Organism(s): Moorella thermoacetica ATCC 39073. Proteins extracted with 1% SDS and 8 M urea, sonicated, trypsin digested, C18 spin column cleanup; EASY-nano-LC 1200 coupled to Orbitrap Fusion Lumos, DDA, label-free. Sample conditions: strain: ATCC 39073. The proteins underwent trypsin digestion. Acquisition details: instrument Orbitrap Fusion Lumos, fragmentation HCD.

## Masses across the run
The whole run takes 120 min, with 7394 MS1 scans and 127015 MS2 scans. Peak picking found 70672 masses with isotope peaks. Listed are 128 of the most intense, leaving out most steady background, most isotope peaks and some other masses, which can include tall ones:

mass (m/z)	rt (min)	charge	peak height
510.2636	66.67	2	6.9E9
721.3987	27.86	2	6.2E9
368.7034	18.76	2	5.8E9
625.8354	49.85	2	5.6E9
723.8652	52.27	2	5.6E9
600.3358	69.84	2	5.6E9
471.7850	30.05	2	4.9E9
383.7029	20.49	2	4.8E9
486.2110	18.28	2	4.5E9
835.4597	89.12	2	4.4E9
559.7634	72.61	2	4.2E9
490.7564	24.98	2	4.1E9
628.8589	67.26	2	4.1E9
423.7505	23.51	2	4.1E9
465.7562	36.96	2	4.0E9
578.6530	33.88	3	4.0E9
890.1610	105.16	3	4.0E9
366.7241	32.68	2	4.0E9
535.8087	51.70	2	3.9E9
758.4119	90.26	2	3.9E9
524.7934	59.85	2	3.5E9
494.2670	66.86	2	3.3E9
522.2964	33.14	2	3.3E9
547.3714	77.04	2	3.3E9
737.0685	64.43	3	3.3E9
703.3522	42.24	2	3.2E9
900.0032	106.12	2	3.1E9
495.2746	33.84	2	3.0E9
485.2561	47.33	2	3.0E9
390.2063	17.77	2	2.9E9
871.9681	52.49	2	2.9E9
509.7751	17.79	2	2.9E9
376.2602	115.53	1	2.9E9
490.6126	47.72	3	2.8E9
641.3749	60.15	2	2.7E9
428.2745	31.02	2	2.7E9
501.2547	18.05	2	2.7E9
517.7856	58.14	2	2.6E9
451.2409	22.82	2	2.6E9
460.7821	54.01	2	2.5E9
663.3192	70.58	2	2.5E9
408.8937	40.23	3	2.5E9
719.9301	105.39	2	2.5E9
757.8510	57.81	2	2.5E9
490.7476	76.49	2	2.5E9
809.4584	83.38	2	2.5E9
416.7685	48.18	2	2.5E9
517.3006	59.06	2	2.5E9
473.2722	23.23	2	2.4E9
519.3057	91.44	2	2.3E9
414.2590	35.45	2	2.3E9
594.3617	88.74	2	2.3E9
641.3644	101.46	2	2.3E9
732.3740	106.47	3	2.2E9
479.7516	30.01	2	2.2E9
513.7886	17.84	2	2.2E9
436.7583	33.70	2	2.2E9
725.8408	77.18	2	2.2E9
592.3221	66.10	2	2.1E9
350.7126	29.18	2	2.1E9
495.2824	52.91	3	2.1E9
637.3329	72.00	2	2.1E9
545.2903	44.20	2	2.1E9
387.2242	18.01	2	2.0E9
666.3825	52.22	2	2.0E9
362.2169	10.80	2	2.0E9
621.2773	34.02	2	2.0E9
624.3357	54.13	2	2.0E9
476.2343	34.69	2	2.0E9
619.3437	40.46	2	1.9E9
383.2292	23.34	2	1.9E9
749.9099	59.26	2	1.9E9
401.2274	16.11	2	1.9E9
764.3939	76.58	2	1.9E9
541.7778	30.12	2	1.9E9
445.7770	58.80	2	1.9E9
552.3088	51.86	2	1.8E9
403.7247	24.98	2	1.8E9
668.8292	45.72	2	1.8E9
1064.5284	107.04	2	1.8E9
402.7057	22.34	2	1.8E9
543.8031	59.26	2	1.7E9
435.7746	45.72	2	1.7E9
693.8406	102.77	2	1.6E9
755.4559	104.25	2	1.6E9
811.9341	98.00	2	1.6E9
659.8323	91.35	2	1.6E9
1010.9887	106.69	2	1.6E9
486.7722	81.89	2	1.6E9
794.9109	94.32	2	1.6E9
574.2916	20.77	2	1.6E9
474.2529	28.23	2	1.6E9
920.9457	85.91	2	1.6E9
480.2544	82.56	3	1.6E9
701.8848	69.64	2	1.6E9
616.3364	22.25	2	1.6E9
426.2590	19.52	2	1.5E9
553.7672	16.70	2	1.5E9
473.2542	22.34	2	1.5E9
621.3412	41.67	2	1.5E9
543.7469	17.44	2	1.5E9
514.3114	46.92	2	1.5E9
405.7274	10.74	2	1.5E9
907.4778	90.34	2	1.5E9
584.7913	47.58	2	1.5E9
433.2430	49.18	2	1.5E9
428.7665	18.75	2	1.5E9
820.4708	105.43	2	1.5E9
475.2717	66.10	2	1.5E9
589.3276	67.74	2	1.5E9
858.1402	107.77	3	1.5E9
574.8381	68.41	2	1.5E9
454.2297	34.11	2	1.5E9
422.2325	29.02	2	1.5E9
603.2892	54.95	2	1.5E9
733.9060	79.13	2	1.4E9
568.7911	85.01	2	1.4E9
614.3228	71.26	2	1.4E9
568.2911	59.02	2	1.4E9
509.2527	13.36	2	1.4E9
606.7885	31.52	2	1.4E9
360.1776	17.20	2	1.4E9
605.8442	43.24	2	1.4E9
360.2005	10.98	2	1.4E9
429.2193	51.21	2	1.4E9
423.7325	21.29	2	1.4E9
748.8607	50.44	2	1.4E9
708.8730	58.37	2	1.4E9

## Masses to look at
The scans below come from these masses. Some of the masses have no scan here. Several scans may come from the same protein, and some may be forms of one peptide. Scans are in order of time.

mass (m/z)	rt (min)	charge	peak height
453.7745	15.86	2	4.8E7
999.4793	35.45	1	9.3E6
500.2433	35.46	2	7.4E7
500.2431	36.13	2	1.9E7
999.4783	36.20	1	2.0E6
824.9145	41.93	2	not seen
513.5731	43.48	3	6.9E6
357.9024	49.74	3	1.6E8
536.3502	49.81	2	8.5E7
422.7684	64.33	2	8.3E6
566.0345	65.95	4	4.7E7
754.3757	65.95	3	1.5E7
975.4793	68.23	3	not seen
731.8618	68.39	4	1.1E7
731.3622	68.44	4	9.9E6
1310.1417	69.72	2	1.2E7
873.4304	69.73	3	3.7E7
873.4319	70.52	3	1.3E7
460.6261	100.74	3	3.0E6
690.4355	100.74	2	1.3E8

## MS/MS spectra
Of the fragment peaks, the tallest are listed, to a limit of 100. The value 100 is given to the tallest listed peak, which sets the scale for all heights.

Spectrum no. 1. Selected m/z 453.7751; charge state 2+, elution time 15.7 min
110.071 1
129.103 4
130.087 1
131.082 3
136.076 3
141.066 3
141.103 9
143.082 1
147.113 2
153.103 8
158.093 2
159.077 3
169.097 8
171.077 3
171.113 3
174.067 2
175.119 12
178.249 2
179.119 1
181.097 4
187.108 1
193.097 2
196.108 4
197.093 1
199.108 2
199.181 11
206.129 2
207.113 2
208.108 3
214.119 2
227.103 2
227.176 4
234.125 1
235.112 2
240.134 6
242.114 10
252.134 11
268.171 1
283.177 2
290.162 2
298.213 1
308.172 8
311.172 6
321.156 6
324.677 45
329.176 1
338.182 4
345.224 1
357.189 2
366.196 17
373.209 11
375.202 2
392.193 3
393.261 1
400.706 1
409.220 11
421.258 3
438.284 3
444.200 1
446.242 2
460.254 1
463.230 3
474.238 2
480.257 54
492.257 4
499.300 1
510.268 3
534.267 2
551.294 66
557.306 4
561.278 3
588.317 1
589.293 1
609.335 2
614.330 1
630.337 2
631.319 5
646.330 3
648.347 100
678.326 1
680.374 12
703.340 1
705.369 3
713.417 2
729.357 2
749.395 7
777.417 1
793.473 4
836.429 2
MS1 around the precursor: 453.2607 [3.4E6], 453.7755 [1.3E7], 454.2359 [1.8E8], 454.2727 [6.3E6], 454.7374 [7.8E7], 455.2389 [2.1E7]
Peptide: LLAVHPEK
Confidence: good, 90%
Lower-ranked matches: none in contention
Source protein: Respiratory nitrate reductase alpha subunit apoprotein (Moth_1908, Q2RH81)
Fragment assignments: 110.071 is immonium H, 129.103 is y1-H2O, 130.087 is y1-NH3, 147.113 is y1, 199.181 is a2, 227.176 is b2, 298.213 is b3, 373.209 is y3, 492.257 is y4-H2O, 510.268 is y4, 609.335 is y5, 680.374 is y6
Another precursor seems to contribute: ASTPAAAYR (2+), giving 159.077 is b2, 175.119 is y1, 338.182 is y2, 409.220 is y3, 480.257 is y4, 551.294 is y5, 648.347 is y6, 749.395 is y7, 836.429 is y8

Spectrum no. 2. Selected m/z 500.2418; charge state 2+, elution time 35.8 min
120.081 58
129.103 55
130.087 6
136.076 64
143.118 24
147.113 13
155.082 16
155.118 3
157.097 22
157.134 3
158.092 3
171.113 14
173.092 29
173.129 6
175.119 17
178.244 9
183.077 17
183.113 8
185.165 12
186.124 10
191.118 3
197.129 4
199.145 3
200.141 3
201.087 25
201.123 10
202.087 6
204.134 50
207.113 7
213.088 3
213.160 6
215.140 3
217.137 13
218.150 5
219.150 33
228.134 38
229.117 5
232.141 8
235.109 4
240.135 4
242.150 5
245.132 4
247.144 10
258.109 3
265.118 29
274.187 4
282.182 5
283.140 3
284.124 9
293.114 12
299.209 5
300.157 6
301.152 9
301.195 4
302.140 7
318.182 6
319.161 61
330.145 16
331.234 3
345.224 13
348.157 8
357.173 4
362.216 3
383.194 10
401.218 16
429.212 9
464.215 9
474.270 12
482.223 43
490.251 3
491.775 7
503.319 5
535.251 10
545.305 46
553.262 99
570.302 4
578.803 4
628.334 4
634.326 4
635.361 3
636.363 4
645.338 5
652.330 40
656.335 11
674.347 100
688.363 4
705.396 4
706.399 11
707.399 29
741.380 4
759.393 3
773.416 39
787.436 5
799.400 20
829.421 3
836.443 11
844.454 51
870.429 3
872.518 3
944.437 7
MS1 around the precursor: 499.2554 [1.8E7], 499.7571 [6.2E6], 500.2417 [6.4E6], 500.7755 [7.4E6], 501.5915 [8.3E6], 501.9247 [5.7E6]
Peptide: EAFVAYN[Deamidated]GK
Confidence: firm, 99%
Lower-ranked matches: none in contention
Source protein: Respiratory nitrate reductase alpha subunit apoprotein (Moth_1908, Q2RH81)
Fragment assignments: 120.081 is immonium F, 129.103 is y1-H2O, 130.087 is y1-NH3, 136.076 is immonium Y, 147.113 is y1, 173.092 is a2, 183.077 is b2-H2O, 186.124 is y2-H2O, 201.087 is b2, 204.134 is y2, 301.152 is y3-H2O, 318.182 is AFV internal, 319.161 is y3, 330.145 is b3-H2O, 348.157 is b3, 429.212 is b4-H2O, 464.215 is y4-H2O, 482.223 is y4, 553.262 is y5, 652.330 is y6, 799.400 is y7, 870.429 is y8

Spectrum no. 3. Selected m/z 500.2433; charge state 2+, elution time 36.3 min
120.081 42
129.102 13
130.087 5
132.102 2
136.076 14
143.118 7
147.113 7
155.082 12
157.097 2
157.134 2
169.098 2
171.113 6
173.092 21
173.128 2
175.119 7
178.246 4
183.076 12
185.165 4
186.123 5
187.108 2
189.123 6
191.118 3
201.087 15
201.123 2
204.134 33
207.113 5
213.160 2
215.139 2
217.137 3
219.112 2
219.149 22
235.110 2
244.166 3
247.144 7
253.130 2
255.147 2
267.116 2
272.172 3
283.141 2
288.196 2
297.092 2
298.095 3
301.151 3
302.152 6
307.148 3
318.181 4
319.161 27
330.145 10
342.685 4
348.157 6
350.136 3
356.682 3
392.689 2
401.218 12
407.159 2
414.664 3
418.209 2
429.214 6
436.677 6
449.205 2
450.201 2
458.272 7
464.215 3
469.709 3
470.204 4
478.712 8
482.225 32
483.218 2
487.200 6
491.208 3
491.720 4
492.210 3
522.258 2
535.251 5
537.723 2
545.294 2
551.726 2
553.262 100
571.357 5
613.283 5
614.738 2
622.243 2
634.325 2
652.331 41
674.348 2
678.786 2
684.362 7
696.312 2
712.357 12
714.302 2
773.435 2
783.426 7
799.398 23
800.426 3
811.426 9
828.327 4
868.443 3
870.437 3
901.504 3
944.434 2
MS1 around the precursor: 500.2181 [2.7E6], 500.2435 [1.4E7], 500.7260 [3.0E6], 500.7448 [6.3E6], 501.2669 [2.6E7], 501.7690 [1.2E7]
The same precursor as scan 2 and at about the same time. The peaks in common include scan 2's y1, y2, y3, y4, y5, y6, y7 and y8.
Peptide: EAFVAYN[Deamidated]GK
Confidence: firm, 99%
Lower-ranked matches: none in contention
Source protein: Respiratory nitrate reductase alpha subunit apoprotein (Moth_1908, Q2RH81)
Fragment assignments: 120.081 is immonium F, 129.102 is y1-H2O, 130.087 is y1-NH3, 136.076 is immonium Y, 143.118 is VA-CO internal, 147.113 is y1, 171.113 is VA internal, 173.092 is a2, 183.076 is b2-H2O, 186.123 is y2-H2O, 187.108 is y2-NH3, 191.118 is AF-CO internal, 201.087 is b2, 204.134 is y2, 207.113 is AY-CO internal, 219.112 is AF internal, 219.149 is FV-CO internal, 235.110 is AY internal, 247.144 is FV internal, 301.151 is y3-H2O, 318.181 is AFV internal, 319.161 is y3, 330.145 is b3-H2O, 348.157 is b3, 350.136 is AYN[Deamidated] internal, 407.159 is AYN[Deamidated]G internal, 429.214 is b4-H2O, 449.205 is VAYN[Deamidated] internal, 464.215 is y4-H2O, 482.225 is y4, 553.262 is y5, 652.331 is y6, 799.398 is y7, 870.437 is y8

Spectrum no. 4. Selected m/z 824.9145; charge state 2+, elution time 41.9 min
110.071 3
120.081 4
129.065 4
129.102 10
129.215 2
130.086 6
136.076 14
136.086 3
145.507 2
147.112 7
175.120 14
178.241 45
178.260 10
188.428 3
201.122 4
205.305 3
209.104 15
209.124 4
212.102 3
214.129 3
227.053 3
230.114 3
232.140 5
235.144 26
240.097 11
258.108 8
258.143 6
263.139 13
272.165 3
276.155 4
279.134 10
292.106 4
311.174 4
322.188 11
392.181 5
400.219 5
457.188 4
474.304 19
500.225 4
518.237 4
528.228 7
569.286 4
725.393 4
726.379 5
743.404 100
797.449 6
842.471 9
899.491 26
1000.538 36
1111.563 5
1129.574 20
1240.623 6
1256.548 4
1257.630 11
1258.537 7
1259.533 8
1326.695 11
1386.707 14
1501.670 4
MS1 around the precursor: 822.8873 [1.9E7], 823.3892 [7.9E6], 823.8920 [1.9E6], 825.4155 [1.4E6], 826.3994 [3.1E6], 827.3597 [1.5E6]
Peptide: YVEQETGVPGDTVVR
Confidence: firm, 99%
Lower-ranked matches: none in contention
Source protein: Respiratory nitrate reductase alpha subunit apoprotein (Moth_1908, Q2RH81)
Fragment assignments: 136.076 is immonium Y, 175.120 is y1, 201.122 is TV internal, 230.114 is EQ-CO internal, 235.144 is a2, 240.097 is EQ-H2O internal, 258.108 is EQ internal, 258.143 is TGV internal, 263.139 is b2, 392.181 is b3, 474.304 is y4, 725.393 is y7-H2O, 726.379 is y7-NH3, 743.404 is y7, 842.471 is y8, 899.491 is y9, 1000.538 is y10, 1111.563 is y11-H2O, 1129.574 is y11, 1240.623 is y12-NH3, 1257.630 is y12, 1258.537 is b12-H2O, 1259.533 is b12-NH3, 1386.707 is y13

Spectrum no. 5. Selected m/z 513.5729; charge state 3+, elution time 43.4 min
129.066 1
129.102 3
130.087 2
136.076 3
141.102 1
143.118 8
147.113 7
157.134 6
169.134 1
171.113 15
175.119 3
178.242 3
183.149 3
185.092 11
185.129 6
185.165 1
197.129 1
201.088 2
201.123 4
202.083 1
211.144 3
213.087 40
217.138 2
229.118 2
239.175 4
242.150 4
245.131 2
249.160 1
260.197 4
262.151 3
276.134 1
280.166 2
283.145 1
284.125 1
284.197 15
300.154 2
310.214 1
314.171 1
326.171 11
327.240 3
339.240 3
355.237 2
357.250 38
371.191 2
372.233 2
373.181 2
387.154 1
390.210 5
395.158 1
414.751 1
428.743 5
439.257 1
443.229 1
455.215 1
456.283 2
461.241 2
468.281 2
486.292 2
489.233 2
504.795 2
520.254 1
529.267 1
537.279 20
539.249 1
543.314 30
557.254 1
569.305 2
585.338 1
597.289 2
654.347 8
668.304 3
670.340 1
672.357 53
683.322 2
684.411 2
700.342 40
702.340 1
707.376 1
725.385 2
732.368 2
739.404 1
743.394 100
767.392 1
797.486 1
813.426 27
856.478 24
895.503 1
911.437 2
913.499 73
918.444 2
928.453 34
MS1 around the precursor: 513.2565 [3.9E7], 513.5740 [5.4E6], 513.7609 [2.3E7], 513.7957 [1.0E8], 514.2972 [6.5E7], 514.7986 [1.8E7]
Peptide: GASNYQWYHGDLK
Confidence: fair, 65%
Lower-ranked matches: none in contention
Source protein: Respiratory nitrate reductase alpha subunit apoprotein (Moth_1908, Q2RH81), if the peptide is right
Fragment assignments: 129.066 is b2, 129.102 is y1-H2O, 130.087 is y1-NH3, 136.076 is immonium Y, 147.113 is y1, 260.197 is y2, 569.305 is y5, 732.368 is y6, 918.444 is y7

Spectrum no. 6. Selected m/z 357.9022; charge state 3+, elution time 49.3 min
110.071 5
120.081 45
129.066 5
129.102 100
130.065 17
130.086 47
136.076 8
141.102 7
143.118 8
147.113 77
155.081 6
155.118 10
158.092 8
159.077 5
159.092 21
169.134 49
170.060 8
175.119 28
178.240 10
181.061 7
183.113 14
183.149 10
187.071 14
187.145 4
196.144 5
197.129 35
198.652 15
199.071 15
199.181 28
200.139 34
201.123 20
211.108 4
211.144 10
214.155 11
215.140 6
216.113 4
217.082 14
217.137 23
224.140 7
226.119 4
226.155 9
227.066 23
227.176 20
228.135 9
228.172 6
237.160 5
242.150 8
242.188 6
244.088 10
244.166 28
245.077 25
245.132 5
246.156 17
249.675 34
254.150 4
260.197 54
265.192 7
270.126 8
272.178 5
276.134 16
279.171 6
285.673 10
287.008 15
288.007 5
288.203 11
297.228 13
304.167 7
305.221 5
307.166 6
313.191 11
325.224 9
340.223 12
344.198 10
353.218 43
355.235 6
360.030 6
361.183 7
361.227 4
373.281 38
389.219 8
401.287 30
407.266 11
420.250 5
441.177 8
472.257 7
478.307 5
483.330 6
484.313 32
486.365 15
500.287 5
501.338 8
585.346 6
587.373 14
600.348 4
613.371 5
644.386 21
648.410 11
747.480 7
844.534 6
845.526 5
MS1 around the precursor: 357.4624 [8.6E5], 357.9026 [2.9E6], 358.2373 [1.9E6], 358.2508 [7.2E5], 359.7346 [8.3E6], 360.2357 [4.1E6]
Peptide: VKPVFQLLK
Confidence: firm, 99%
Lower-ranked matches: none in contention
Source protein: Respiratory nitrate reductase alpha subunit apoprotein (Moth_1908, Q2RH81)
Fragment assignments: 120.081 is immonium F, 129.102 is y1-H2O, 130.086 is y1-NH3, 147.113 is y1, 187.145 is y3^2+, 211.144 is b2-NH3, 228.172 is b2, 242.188 is y2-H2O, 260.197 is y2, 297.228 is a3, 325.224 is b3, 344.198 is PVF internal, 355.235 is QLL internal, 373.281 is y3, 389.219 is FQL internal, 407.266 is b4-NH3, 472.257 is PVFQ internal, 478.307 is y8-NH3^2+, 483.330 is y4-H2O, 484.313 is y4-NH3, 501.338 is y4, 648.410 is y5, 747.480 is y6, 844.534 is y7

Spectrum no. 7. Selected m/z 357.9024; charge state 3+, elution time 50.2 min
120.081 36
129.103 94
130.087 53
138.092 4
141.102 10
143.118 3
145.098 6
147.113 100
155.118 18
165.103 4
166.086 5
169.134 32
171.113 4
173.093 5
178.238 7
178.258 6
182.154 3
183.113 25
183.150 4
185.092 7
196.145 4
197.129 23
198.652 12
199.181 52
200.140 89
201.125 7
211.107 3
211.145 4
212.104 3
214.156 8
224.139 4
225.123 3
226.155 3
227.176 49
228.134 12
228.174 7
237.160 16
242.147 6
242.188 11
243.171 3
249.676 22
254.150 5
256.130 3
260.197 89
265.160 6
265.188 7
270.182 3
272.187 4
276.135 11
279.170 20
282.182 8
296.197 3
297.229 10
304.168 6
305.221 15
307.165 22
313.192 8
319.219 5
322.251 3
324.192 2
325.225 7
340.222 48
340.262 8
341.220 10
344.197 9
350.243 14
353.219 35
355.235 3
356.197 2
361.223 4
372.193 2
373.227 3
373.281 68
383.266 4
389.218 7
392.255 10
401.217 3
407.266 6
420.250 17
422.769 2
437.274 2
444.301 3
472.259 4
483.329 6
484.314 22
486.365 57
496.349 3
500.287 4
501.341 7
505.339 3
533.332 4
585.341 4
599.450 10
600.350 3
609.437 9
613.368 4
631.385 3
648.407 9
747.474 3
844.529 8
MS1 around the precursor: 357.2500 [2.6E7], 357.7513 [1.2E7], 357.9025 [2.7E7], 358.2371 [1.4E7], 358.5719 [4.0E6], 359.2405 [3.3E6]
The same precursor as scan 6. Recurring here: that scan's b3, y1, y2, y3, y4, y5, y6 and y7.
Peptide: VKPVFQLLK
Confidence: firm, 99%
Lower-ranked matches: none in contention
Source protein: Respiratory nitrate reductase alpha subunit apoprotein (Moth_1908, Q2RH81)
Fragment assignments: 120.081 is immonium F, 129.103 is y1-H2O, 130.087 is y1-NH3, 147.113 is y1, 211.145 is b2-NH3, 228.174 is b2, 242.188 is y2-H2O, 243.171 is y2-NH3, 260.197 is y2, 282.182 is y7^3+, 297.229 is a3, 325.225 is b3, 344.197 is PVF internal, 355.235 is QLL internal, 373.281 is y3, 389.218 is FQL internal, 407.266 is b4-NH3, 422.769 is y7^2+, 472.259 is PVFQ internal, 483.329 is y4-H2O, 484.314 is y4-NH3, 501.341 is y4, 585.341 is PVFQL internal, 631.385 is y5-NH3, 648.407 is y5, 747.474 is y6, 844.529 is y7

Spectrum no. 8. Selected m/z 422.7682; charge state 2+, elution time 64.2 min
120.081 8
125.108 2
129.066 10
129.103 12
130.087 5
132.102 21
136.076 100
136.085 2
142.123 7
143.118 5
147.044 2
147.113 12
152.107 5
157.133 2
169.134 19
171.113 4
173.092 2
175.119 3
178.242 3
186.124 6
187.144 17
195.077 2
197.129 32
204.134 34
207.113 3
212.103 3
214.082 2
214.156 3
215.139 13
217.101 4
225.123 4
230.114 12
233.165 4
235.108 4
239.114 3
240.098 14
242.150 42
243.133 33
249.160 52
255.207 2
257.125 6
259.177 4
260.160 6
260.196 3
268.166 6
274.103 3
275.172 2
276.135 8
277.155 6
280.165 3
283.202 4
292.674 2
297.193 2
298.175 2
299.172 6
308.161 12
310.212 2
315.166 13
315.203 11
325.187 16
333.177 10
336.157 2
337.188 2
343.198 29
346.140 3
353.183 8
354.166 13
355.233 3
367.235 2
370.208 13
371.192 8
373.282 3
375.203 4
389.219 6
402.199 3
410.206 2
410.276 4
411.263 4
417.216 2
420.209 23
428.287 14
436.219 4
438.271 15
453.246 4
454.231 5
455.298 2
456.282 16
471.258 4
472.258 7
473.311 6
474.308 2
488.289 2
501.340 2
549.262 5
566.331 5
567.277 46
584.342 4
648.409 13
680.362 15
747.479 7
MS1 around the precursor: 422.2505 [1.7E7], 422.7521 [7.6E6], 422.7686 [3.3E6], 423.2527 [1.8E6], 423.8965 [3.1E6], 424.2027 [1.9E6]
Against scan 6, this peptide measures about 227.16 Da lighter. Shared peaks include that scan's y1, y2, y3, y4, y5 and y6.
Peptide: PVFQLLK
Confidence: good, 90%
Lower-ranked matches: none in contention
Source protein: Respiratory nitrate reductase alpha subunit apoprotein (Moth_1908, Q2RH81)
Fragment assignments: 120.081 is immonium F, 129.103 is y1-H2O, 130.087 is y1-NH3, 147.113 is y1, 169.134 is a2, 197.129 is b2, 260.196 is y2, 373.282 is y3, 472.258 is b4, 501.340 is y4, 648.409 is y5, 747.479 is y6

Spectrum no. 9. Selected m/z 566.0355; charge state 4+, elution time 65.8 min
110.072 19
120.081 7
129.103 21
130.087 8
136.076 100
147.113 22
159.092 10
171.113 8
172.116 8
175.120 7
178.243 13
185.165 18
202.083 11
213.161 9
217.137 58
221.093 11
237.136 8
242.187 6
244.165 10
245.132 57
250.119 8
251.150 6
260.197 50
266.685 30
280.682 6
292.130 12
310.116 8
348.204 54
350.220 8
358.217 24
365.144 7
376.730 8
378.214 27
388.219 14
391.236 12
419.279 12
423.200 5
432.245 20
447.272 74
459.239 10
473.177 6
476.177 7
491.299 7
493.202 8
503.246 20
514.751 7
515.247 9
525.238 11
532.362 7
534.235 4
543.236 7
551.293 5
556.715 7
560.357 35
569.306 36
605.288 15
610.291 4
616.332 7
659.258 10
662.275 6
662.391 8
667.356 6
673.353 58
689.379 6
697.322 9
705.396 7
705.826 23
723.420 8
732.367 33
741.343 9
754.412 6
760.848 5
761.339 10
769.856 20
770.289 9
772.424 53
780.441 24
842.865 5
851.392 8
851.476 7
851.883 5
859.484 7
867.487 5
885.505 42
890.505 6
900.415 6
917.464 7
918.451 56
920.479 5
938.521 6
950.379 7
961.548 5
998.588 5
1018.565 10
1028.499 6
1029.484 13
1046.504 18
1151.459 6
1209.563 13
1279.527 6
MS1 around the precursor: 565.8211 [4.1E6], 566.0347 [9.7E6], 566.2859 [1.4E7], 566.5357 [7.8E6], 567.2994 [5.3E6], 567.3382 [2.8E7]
Peptide: PLHVIYGASNYQWYHGDLK
Confidence: firm, 99%
Lower-ranked matches: none in contention
Source protein: Respiratory nitrate reductase alpha subunit apoprotein (Moth_1908, Q2RH81)
Fragment assignments: 110.072 is immonium H, 129.103 is y1-H2O, 130.087 is y1-NH3, 136.076 is immonium Y, 147.113 is y1, 159.092 is immonium W, 185.165 is VI-CO internal, 202.083 is SN internal, 213.161 is VI internal, 221.093 is YG internal, 237.136 is HV internal, 242.187 is y2-H2O, 251.150 is LH internal, 260.197 is y2, 280.682 is b5^2+, 292.130 is YQ internal, 310.116 is HGD internal, 348.204 is b3, 350.220 is LHV internal, 365.144 is SNY internal, 419.279 is a4, 423.200 is HGDL internal, 432.245 is y4, 447.272 is b4, 473.177 is YHGD internal, 493.202 is SNYQ internal, 514.751 is y8-H2O^2+, 515.247 is y8-NH3^2+, 532.362 is a5, 551.293 is y5-H2O, 560.357 is b5, 569.306 is y5, 605.288 is y9^2+, 705.826 is y11^2+, 723.420 is b6, 732.367 is y6, 741.343 is y12^2+, 760.848 is y13-H2O^2+, 761.339 is y13-NH3^2+, 769.856 is y13^2+, 780.441 is b7, 851.392 is y14^2+, 851.476 is b8, 918.451 is y7, 1028.499 is y8-H2O, 1029.484 is y8-NH3, 1046.504 is y8, 1209.563 is y9

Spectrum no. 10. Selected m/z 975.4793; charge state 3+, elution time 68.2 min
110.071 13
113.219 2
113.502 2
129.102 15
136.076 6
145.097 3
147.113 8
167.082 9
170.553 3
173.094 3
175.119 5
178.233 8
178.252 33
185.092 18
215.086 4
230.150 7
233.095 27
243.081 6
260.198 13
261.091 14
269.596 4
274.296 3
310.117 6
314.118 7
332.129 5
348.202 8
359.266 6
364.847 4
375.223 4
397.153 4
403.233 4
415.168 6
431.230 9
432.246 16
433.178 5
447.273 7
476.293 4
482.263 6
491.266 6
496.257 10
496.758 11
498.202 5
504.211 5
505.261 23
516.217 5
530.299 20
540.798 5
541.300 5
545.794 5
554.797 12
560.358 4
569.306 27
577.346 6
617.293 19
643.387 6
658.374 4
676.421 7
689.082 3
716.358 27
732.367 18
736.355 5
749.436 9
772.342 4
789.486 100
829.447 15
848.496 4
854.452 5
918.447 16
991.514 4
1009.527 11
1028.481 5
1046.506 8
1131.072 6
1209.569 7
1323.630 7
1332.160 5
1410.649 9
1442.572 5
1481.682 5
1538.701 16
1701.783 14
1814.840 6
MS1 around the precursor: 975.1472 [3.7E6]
Peptide: EMATTKPLHVIYGASNYQWYHGDLK at M+2
Confidence: firm, 99%
Lower-ranked matches: none in contention
Source protein: Respiratory nitrate reductase alpha subunit apoprotein (Moth_1908, Q2RH81)
Fragment assignments: 110.071 is immonium H, 129.102 is y1-H2O, 136.076 is immonium Y, 145.097 is AT-CO internal, 147.113 is y1, 173.094 is AT internal, 230.150 is TK internal, 233.095 is a2, 243.081 is b2-H2O, 260.198 is y2, 261.091 is b2, 310.117 is HGD internal, 314.118 is b3-H2O, 332.129 is b3, 348.202 is PLH internal, 375.223 is y3, 415.168 is b4-H2O, 432.246 is y4, 433.178 is b4, 447.273 is PLHV internal, 496.257 is b9-H2O^2+, 496.758 is b9-H2O^2+ isotope, 505.261 is b9^2+, 516.217 is b5-H2O, 545.794 is b10-H2O^2+, 554.797 is b10^2+, 560.358 is PLHVI internal, 569.306 is y5, 732.367 is y6, 854.452 is b8-H2O, 918.447 is y7, 991.514 is b9-H2O, 1009.527 is b9, 1046.506 is y8, 1131.072 is y19^2+, 1209.569 is y9, 1323.630 is y10, 1410.649 is y11, 1481.682 is y12, 1538.701 is y13, 1701.783 is y14, 1814.840 is y15

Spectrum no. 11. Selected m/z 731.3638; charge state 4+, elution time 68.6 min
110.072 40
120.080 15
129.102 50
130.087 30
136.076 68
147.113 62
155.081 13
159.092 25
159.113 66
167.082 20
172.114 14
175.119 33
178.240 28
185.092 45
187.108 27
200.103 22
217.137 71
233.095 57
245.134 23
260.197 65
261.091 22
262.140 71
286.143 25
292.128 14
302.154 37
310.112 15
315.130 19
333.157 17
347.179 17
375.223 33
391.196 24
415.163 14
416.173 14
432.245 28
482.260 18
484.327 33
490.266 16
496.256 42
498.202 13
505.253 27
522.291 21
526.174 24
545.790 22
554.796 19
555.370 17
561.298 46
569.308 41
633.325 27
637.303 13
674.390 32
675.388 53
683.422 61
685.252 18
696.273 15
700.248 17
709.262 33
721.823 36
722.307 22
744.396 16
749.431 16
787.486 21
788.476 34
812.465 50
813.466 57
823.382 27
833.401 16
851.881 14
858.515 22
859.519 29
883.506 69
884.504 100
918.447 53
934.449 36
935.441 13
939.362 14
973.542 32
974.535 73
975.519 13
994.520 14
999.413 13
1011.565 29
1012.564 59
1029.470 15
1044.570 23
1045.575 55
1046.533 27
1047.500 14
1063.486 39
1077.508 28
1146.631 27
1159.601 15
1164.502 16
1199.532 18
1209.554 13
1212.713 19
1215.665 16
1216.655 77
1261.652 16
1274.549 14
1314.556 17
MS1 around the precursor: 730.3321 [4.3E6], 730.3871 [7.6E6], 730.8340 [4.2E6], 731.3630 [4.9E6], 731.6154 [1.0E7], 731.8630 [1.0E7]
Relative to scan 9, this peptide measures about 661.31 Da heavier. Recurring here: that scan's y1, y2, y4, y5, y7 and y9.
Peptide: EMATTKPLHVIYGASNYQWYHGDLK
Confidence: good, 90%
Lower-ranked matches: none in contention
Source protein: Respiratory nitrate reductase alpha subunit apoprotein (Moth_1908, Q2RH81)
Fragment assignments: 110.072 is immonium H, 129.102 is y1-H2O, 130.087 is y1-NH3, 136.076 is immonium Y, 147.113 is y1, 159.092 is immonium W, 233.095 is a2, 260.197 is y2, 261.091 is b2, 292.128 is YGA internal, 310.112 is HGD internal, 375.223 is y3, 415.163 is b4-H2O, 432.245 is y4, 496.256 is b9-H2O^2+, 505.253 is b9^2+, 545.790 is b10-H2O^2+, 554.796 is b10^2+, 569.308 is y5, 918.447 is y7, 1029.470 is y8-NH3, 1209.554 is y9
Another precursor seems to contribute: MIGFQAEGAAPIVR (2+), giving 175.119 is y1, 245.134 is b2, 302.154 is b3, 484.327 is y4, 683.422 is y7, 812.465 is y8, 883.506 is y9, 1011.565 is y10

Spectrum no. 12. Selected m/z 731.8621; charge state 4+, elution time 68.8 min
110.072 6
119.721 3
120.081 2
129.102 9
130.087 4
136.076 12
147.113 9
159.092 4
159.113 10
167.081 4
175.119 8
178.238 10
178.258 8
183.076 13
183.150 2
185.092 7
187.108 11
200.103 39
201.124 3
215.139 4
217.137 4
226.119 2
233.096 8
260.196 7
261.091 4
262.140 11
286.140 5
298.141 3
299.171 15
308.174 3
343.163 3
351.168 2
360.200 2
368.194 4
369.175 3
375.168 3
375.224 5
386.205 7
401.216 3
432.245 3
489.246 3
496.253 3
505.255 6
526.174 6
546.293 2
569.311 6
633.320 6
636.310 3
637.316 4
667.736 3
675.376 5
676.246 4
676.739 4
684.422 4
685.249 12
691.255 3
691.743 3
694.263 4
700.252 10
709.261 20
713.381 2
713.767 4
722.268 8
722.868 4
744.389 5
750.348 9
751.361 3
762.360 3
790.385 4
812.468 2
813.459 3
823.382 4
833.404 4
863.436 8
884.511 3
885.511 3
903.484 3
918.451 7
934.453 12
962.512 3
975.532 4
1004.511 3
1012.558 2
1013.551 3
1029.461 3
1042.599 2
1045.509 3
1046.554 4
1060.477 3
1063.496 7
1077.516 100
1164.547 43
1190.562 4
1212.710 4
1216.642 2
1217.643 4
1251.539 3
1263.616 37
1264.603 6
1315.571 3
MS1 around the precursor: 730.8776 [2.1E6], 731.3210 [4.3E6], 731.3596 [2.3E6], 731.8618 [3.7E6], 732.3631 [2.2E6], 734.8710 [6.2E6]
Peptide: EMATTKPLHVIYGASNYQWYHGDLK at M+2
Confidence: fair, 75%
Lower-ranked matches: EMATTKPLHVIYGASN[Deamidated]YQWYHGDLK at M+1 (speculative, 10%)
The 1 Da shift has two readings: isotope or deamidation.
Source protein: Respiratory nitrate reductase alpha subunit apoprotein (Moth_1908, Q2RH81)
Fragment assignments (first sequence): 110.072 is immonium H, 129.102 is y1-H2O, 130.087 is y1-NH3, 136.076 is immonium Y, 147.113 is y1, 159.092 is immonium W, 233.096 is a2, 260.196 is y2, 261.091 is b2, 375.224 is y3, 432.245 is y4, 496.253 is b9-H2O^2+, 505.255 is b9^2+, 569.311 is y5, 918.451 is y7

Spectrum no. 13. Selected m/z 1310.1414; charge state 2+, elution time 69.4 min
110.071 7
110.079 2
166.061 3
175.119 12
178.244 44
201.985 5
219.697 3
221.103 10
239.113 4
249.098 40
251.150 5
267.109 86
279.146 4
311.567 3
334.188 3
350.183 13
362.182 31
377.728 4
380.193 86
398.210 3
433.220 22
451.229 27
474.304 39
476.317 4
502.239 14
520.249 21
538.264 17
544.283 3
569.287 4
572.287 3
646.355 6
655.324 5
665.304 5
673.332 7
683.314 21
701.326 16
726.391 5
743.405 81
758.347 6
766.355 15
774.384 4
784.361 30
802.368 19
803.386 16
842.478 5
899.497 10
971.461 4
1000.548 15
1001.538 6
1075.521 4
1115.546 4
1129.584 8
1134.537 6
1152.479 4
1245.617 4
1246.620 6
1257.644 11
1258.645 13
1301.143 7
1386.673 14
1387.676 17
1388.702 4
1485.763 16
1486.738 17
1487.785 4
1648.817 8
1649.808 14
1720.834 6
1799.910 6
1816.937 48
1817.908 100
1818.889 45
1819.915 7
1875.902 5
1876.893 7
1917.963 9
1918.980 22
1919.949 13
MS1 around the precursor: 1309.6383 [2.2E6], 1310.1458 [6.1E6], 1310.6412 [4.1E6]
Peptide: EHLASYTPAYVEQETGVPGDTVVR at M+1
Confidence: good, 95%
Lower-ranked matches: none in contention
Source protein: Respiratory nitrate reductase alpha subunit apoprotein (Moth_1908, Q2RH81)
Fragment assignments: 110.071 is immonium H, 175.119 is y1, 239.113 is a2, 249.098 is b2-H2O, 251.150 is HL internal, 267.109 is b2, 362.182 is b3-H2O, 380.193 is b3, 433.220 is b4-H2O, 451.229 is b4, 474.304 is y4, 520.249 is b5-H2O, 538.264 is b5, 646.355 is y6, 673.332 is a6, 683.314 is b6-H2O, 701.326 is b6, 743.405 is y7, 774.384 is a7, 784.361 is b7-H2O, 802.368 is b7, 842.478 is y8, 899.497 is y9, 1000.548 is y10, 1075.521 is y20-H2O^2+, 1129.584 is y11, 1257.644 is y12, 1258.645 is y12 isotope, 1301.143 is prec-NH3^2+, 1386.673 is y13, 1387.676 is y13 isotope, 1485.763 is y14, 1648.817 is y15, 1649.808 is y15 isotope, 1875.902 is b17, 1876.893 is b17 isotope, 1917.963 is y18, 1918.980 is y18 isotope

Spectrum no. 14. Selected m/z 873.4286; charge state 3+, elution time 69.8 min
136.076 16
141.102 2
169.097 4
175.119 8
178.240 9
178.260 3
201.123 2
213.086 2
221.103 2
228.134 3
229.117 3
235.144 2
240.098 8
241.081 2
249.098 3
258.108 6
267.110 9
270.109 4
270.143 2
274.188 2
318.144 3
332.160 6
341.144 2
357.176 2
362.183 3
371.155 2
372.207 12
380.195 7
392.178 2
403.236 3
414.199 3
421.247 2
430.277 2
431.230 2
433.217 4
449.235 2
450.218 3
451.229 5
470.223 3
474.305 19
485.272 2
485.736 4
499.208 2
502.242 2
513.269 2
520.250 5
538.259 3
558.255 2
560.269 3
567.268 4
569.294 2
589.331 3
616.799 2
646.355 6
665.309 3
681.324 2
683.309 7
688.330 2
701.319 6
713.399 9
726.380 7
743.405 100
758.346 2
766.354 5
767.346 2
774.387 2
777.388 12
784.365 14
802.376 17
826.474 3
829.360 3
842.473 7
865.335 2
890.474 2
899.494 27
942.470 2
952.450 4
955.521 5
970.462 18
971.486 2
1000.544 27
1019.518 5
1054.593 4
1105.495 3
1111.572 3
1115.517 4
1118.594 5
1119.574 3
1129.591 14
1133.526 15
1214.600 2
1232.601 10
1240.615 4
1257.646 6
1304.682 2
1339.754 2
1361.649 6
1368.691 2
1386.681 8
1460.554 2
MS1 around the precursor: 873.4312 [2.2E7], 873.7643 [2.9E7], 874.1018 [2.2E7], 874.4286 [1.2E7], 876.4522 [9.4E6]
Relative to scan 4, the neutral mass is about 969.45 Da heavier. Shared peaks include scan 4's y4, y7, y8, y9, y10, y11, y12 and y13. Shifted by that mass: scan 4's b2 to 1232.601 (b11 here), b3 to 1361.649 (b12 here).
Peptide: EHLASYTPAYVEQETGVPGDTVVR
Confidence: firm, 99%
Lower-ranked matches: none in contention
Source protein: Respiratory nitrate reductase alpha subunit apoprotein (Moth_1908, Q2RH81)
Fragment assignments: 136.076 is immonium Y, 141.102 is PA-CO internal, 169.097 is PA internal, 175.119 is y1, 201.123 is TV internal, 229.117 is VE internal, 240.098 is EQ-H2O internal, 249.098 is b2-H2O, 258.108 is EQ internal, 267.110 is b2, 270.109 is PGD internal, 274.188 is y2, 332.160 is PAY internal, 357.176 is VEQ internal, 362.183 is b3-H2O, 371.155 is PGDT internal, 372.207 is y7^2+, 380.195 is b3, 431.230 is PAYV internal, 433.217 is b4-H2O, 450.218 is b8^2+, 451.229 is b4, 470.223 is PGDTV internal, 474.305 is y4, 485.736 is b9^2+, 520.250 is b5-H2O, 538.259 is b5, 558.255 is b10-H2O^2+, 560.269 is PAYVE internal, 567.268 is b10^2+, 569.294 is PGDTVV internal, 589.331 is y5, 616.799 is b11^2+, 646.355 is y6, 681.324 is b12^2+, 683.309 is b6-H2O, 688.330 is PAYVEQ internal, 701.319 is b6, 726.380 is y7-NH3, 743.405 is y7, 784.365 is b7-H2O, 802.376 is b7, 842.473 is y8, 899.494 is y9, 942.470 is a9, 952.450 is b9-H2O, 970.462 is b9, 1000.544 is y10, 1111.572 is y11-H2O, 1115.517 is b10-H2O, 1129.591 is y11, 1133.526 is b10, 1214.600 is b11-H2O, 1232.601 is b11, 1240.615 is y12-NH3, 1257.646 is y12, 1361.649 is b12, 1368.691 is y13-H2O, 1386.681 is y13

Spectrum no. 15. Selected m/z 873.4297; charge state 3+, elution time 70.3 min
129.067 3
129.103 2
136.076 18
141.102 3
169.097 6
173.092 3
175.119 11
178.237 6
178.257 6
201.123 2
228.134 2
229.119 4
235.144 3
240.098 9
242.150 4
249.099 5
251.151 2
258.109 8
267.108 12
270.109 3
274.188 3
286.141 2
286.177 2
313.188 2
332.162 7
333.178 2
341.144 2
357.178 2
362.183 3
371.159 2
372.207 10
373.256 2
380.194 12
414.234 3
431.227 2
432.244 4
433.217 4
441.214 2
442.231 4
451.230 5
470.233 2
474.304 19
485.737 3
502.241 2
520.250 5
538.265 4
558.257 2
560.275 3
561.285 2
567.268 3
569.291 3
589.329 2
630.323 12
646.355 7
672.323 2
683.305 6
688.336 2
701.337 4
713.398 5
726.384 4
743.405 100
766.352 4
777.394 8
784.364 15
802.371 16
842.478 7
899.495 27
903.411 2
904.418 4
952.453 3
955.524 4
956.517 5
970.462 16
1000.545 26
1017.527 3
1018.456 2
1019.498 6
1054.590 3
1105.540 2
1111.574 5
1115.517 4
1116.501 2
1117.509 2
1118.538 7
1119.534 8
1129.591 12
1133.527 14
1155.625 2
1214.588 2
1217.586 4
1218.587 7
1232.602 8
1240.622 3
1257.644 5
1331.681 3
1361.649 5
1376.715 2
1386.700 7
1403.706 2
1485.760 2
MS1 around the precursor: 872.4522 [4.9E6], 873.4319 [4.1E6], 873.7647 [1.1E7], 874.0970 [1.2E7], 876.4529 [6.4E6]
The same precursor as scan 14. Recurring here: scan 14's y7, y7^2+, y8, y9, y10, y11, y12 and y13.
Peptide: EHLASYTPAYVEQETGVPGDTVVR
Confidence: firm, 99%
Lower-ranked matches: none in contention
Source protein: Respiratory nitrate reductase alpha subunit apoprotein (Moth_1908, Q2RH81)
Fragment assignments: 136.076 is immonium Y, 141.102 is PA-CO internal, 169.097 is PA internal, 175.119 is y1, 201.123 is TV internal, 229.119 is VE internal, 240.098 is EQ-H2O internal, 249.099 is b2-H2O, 251.151 is HL internal, 258.109 is EQ internal, 267.108 is b2, 270.109 is PGD internal, 274.188 is y2, 332.162 is PAY internal, 357.178 is VEQ internal, 362.183 is b3-H2O, 371.159 is PGDT internal, 372.207 is y7^2+, 373.256 is y3, 380.194 is b3, 431.227 is PAYV internal, 433.217 is b4-H2O, 441.214 is b8-H2O^2+, 451.230 is b4, 474.304 is y4, 485.737 is b9^2+, 520.250 is b5-H2O, 538.265 is b5, 558.257 is b10-H2O^2+, 560.275 is PAYVE internal, 567.268 is b10^2+, 569.291 is PGDTVV internal, 589.329 is y5, 646.355 is y6, 672.323 is b12-H2O^2+, 683.305 is b6-H2O, 688.336 is PAYVEQ internal, 701.337 is b6, 726.384 is y7-NH3, 743.405 is y7, 784.364 is b7-H2O, 802.371 is b7, 842.478 is y8, 899.495 is y9, 952.453 is b9-H2O, 970.462 is b9, 1000.545 is y10, 1105.540 is a10, 1111.574 is y11-H2O, 1115.517 is b10-H2O, 1129.591 is y11, 1133.527 is b10, 1214.588 is b11-H2O, 1232.602 is b11, 1240.622 is y12-NH3, 1257.644 is y12, 1361.649 is b12, 1386.700 is y13, 1485.760 is y14
Another precursor seems to contribute: TALQLVVDGTDPEQTR (2+), giving 173.092 is b2, 286.177 is b3, 414.234 is b4, 630.323 is y5, 1117.509 is y10

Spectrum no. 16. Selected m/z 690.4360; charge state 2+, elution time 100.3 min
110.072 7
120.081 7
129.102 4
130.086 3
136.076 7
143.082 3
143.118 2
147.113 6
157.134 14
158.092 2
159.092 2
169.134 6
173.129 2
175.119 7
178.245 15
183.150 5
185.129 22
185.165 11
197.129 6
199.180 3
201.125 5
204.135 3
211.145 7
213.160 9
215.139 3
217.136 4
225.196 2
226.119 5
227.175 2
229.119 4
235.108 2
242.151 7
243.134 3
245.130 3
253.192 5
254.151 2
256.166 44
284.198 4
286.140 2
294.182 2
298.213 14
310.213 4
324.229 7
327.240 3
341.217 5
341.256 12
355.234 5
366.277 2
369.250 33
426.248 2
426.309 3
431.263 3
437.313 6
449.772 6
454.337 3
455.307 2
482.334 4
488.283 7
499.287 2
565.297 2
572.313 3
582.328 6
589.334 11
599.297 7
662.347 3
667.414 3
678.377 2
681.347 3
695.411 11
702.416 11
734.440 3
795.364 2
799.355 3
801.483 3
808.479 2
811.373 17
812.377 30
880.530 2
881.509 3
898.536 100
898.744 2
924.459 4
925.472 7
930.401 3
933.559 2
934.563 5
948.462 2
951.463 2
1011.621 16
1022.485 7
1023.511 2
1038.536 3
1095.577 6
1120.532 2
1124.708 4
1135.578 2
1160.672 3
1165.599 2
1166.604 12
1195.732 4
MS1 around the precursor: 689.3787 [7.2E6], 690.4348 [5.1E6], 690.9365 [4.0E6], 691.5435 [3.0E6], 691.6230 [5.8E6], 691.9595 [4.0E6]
Peptide: ALALLPVLTGNIGK
Confidence: firm, 99%
Lower-ranked matches: none in contention
Source protein: Respiratory nitrate reductase alpha subunit apoprotein (Moth_1908, Q2RH81)
Fragment assignments: 129.102 is y1-H2O, 130.086 is y1-NH3, 147.113 is y1, 157.134 is a2, 169.134 is PV-CO internal, 183.150 is LP-CO internal, 185.129 is b2, 185.165 is VL-CO internal, 197.129 is PV internal, 199.180 is LL-CO internal, 204.135 is y2, 211.145 is LP internal, 213.160 is VL internal, 215.139 is LT internal, 227.175 is LL internal, 256.166 is b3, 298.213 is LAL internal, 310.213 is LPV internal, 324.229 is LLP internal, 341.256 is a4, 369.250 is b4, 431.263 is y4, 449.772 is y9^2+, 454.337 is a5, 482.334 is b5, 488.283 is y5, 582.328 is PVLTGN internal, 589.334 is y6, 702.416 is y7, 801.483 is y8, 880.530 is y9-H2O, 881.509 is y9-NH3, 898.536 is y9, 1011.621 is y10, 1124.708 is y11, 1195.732 is y12

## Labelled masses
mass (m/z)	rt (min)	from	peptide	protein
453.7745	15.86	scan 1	LLAVHPEK	Respiratory nitrate reductase alpha subunit apoprotein (Q2RH81)
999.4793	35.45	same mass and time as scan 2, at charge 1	EAFVAYN[Deamidated]GK	Respiratory nitrate reductase alpha subunit apoprotein (Q2RH81)
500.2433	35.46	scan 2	EAFVAYN[Deamidated]GK	Respiratory nitrate reductase alpha subunit apoprotein (Q2RH81)
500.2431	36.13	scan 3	EAFVAYN[Deamidated]GK	Respiratory nitrate reductase alpha subunit apoprotein (Q2RH81)
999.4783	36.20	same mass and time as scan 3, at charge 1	EAFVAYN[Deamidated]GK	Respiratory nitrate reductase alpha subunit apoprotein (Q2RH81)
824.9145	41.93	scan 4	YVEQETGVPGDTVVR	Respiratory nitrate reductase alpha subunit apoprotein (Q2RH81)
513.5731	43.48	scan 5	GASNYQWYHGDLK (uncertain)	Respiratory nitrate reductase alpha subunit apoprotein (Q2RH81), if the peptide is right
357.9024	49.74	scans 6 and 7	VKPVFQLLK	Respiratory nitrate reductase alpha subunit apoprotein (Q2RH81)
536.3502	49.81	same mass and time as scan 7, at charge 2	VKPVFQLLK	Respiratory nitrate reductase alpha subunit apoprotein (Q2RH81)
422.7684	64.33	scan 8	PVFQLLK	Respiratory nitrate reductase alpha subunit apoprotein (Q2RH81)
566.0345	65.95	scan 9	PLHVIYGASNYQWYHGDLK	Respiratory nitrate reductase alpha subunit apoprotein (Q2RH81)
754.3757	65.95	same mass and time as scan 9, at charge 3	PLHVIYGASNYQWYHGDLK	Respiratory nitrate reductase alpha subunit apoprotein (Q2RH81)
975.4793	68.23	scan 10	EMATTKPLHVIYGASNYQWYHGDLK at M+2	Respiratory nitrate reductase alpha subunit apoprotein (Q2RH81)
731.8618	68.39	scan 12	EMATTKPLHVIYGASNYQWYHGDLK at M+2 (uncertain)	Respiratory nitrate reductase alpha subunit apoprotein (Q2RH81)
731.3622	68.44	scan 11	EMATTKPLHVIYGASNYQWYHGDLK	Respiratory nitrate reductase alpha subunit apoprotein (Q2RH81)
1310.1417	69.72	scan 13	EHLASYTPAYVEQETGVPGDTVVR at M+1	Respiratory nitrate reductase alpha subunit apoprotein (Q2RH81)
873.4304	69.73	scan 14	EHLASYTPAYVEQETGVPGDTVVR	Respiratory nitrate reductase alpha subunit apoprotein (Q2RH81)
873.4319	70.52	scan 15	EHLASYTPAYVEQETGVPGDTVVR	Respiratory nitrate reductase alpha subunit apoprotein (Q2RH81)
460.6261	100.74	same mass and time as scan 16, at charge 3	ALALLPVLTGNIGK	Respiratory nitrate reductase alpha subunit apoprotein (Q2RH81)
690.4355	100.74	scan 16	ALALLPVLTGNIGK	Respiratory nitrate reductase alpha subunit apoprotein (Q2RH81)

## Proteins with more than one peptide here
- Scans 1, 2, 3, 4, 6, 7, 8, 9, 10, 11, 12, 13, 14, 15 and 16: 9 peptides of Respiratory nitrate reductase alpha subunit apoprotein (Moth_1908, Q2RH81). These scans cover residues 350-366, 391-423, 427-451 and 454-467 of its 876 residues. Scan 5 may belong here too.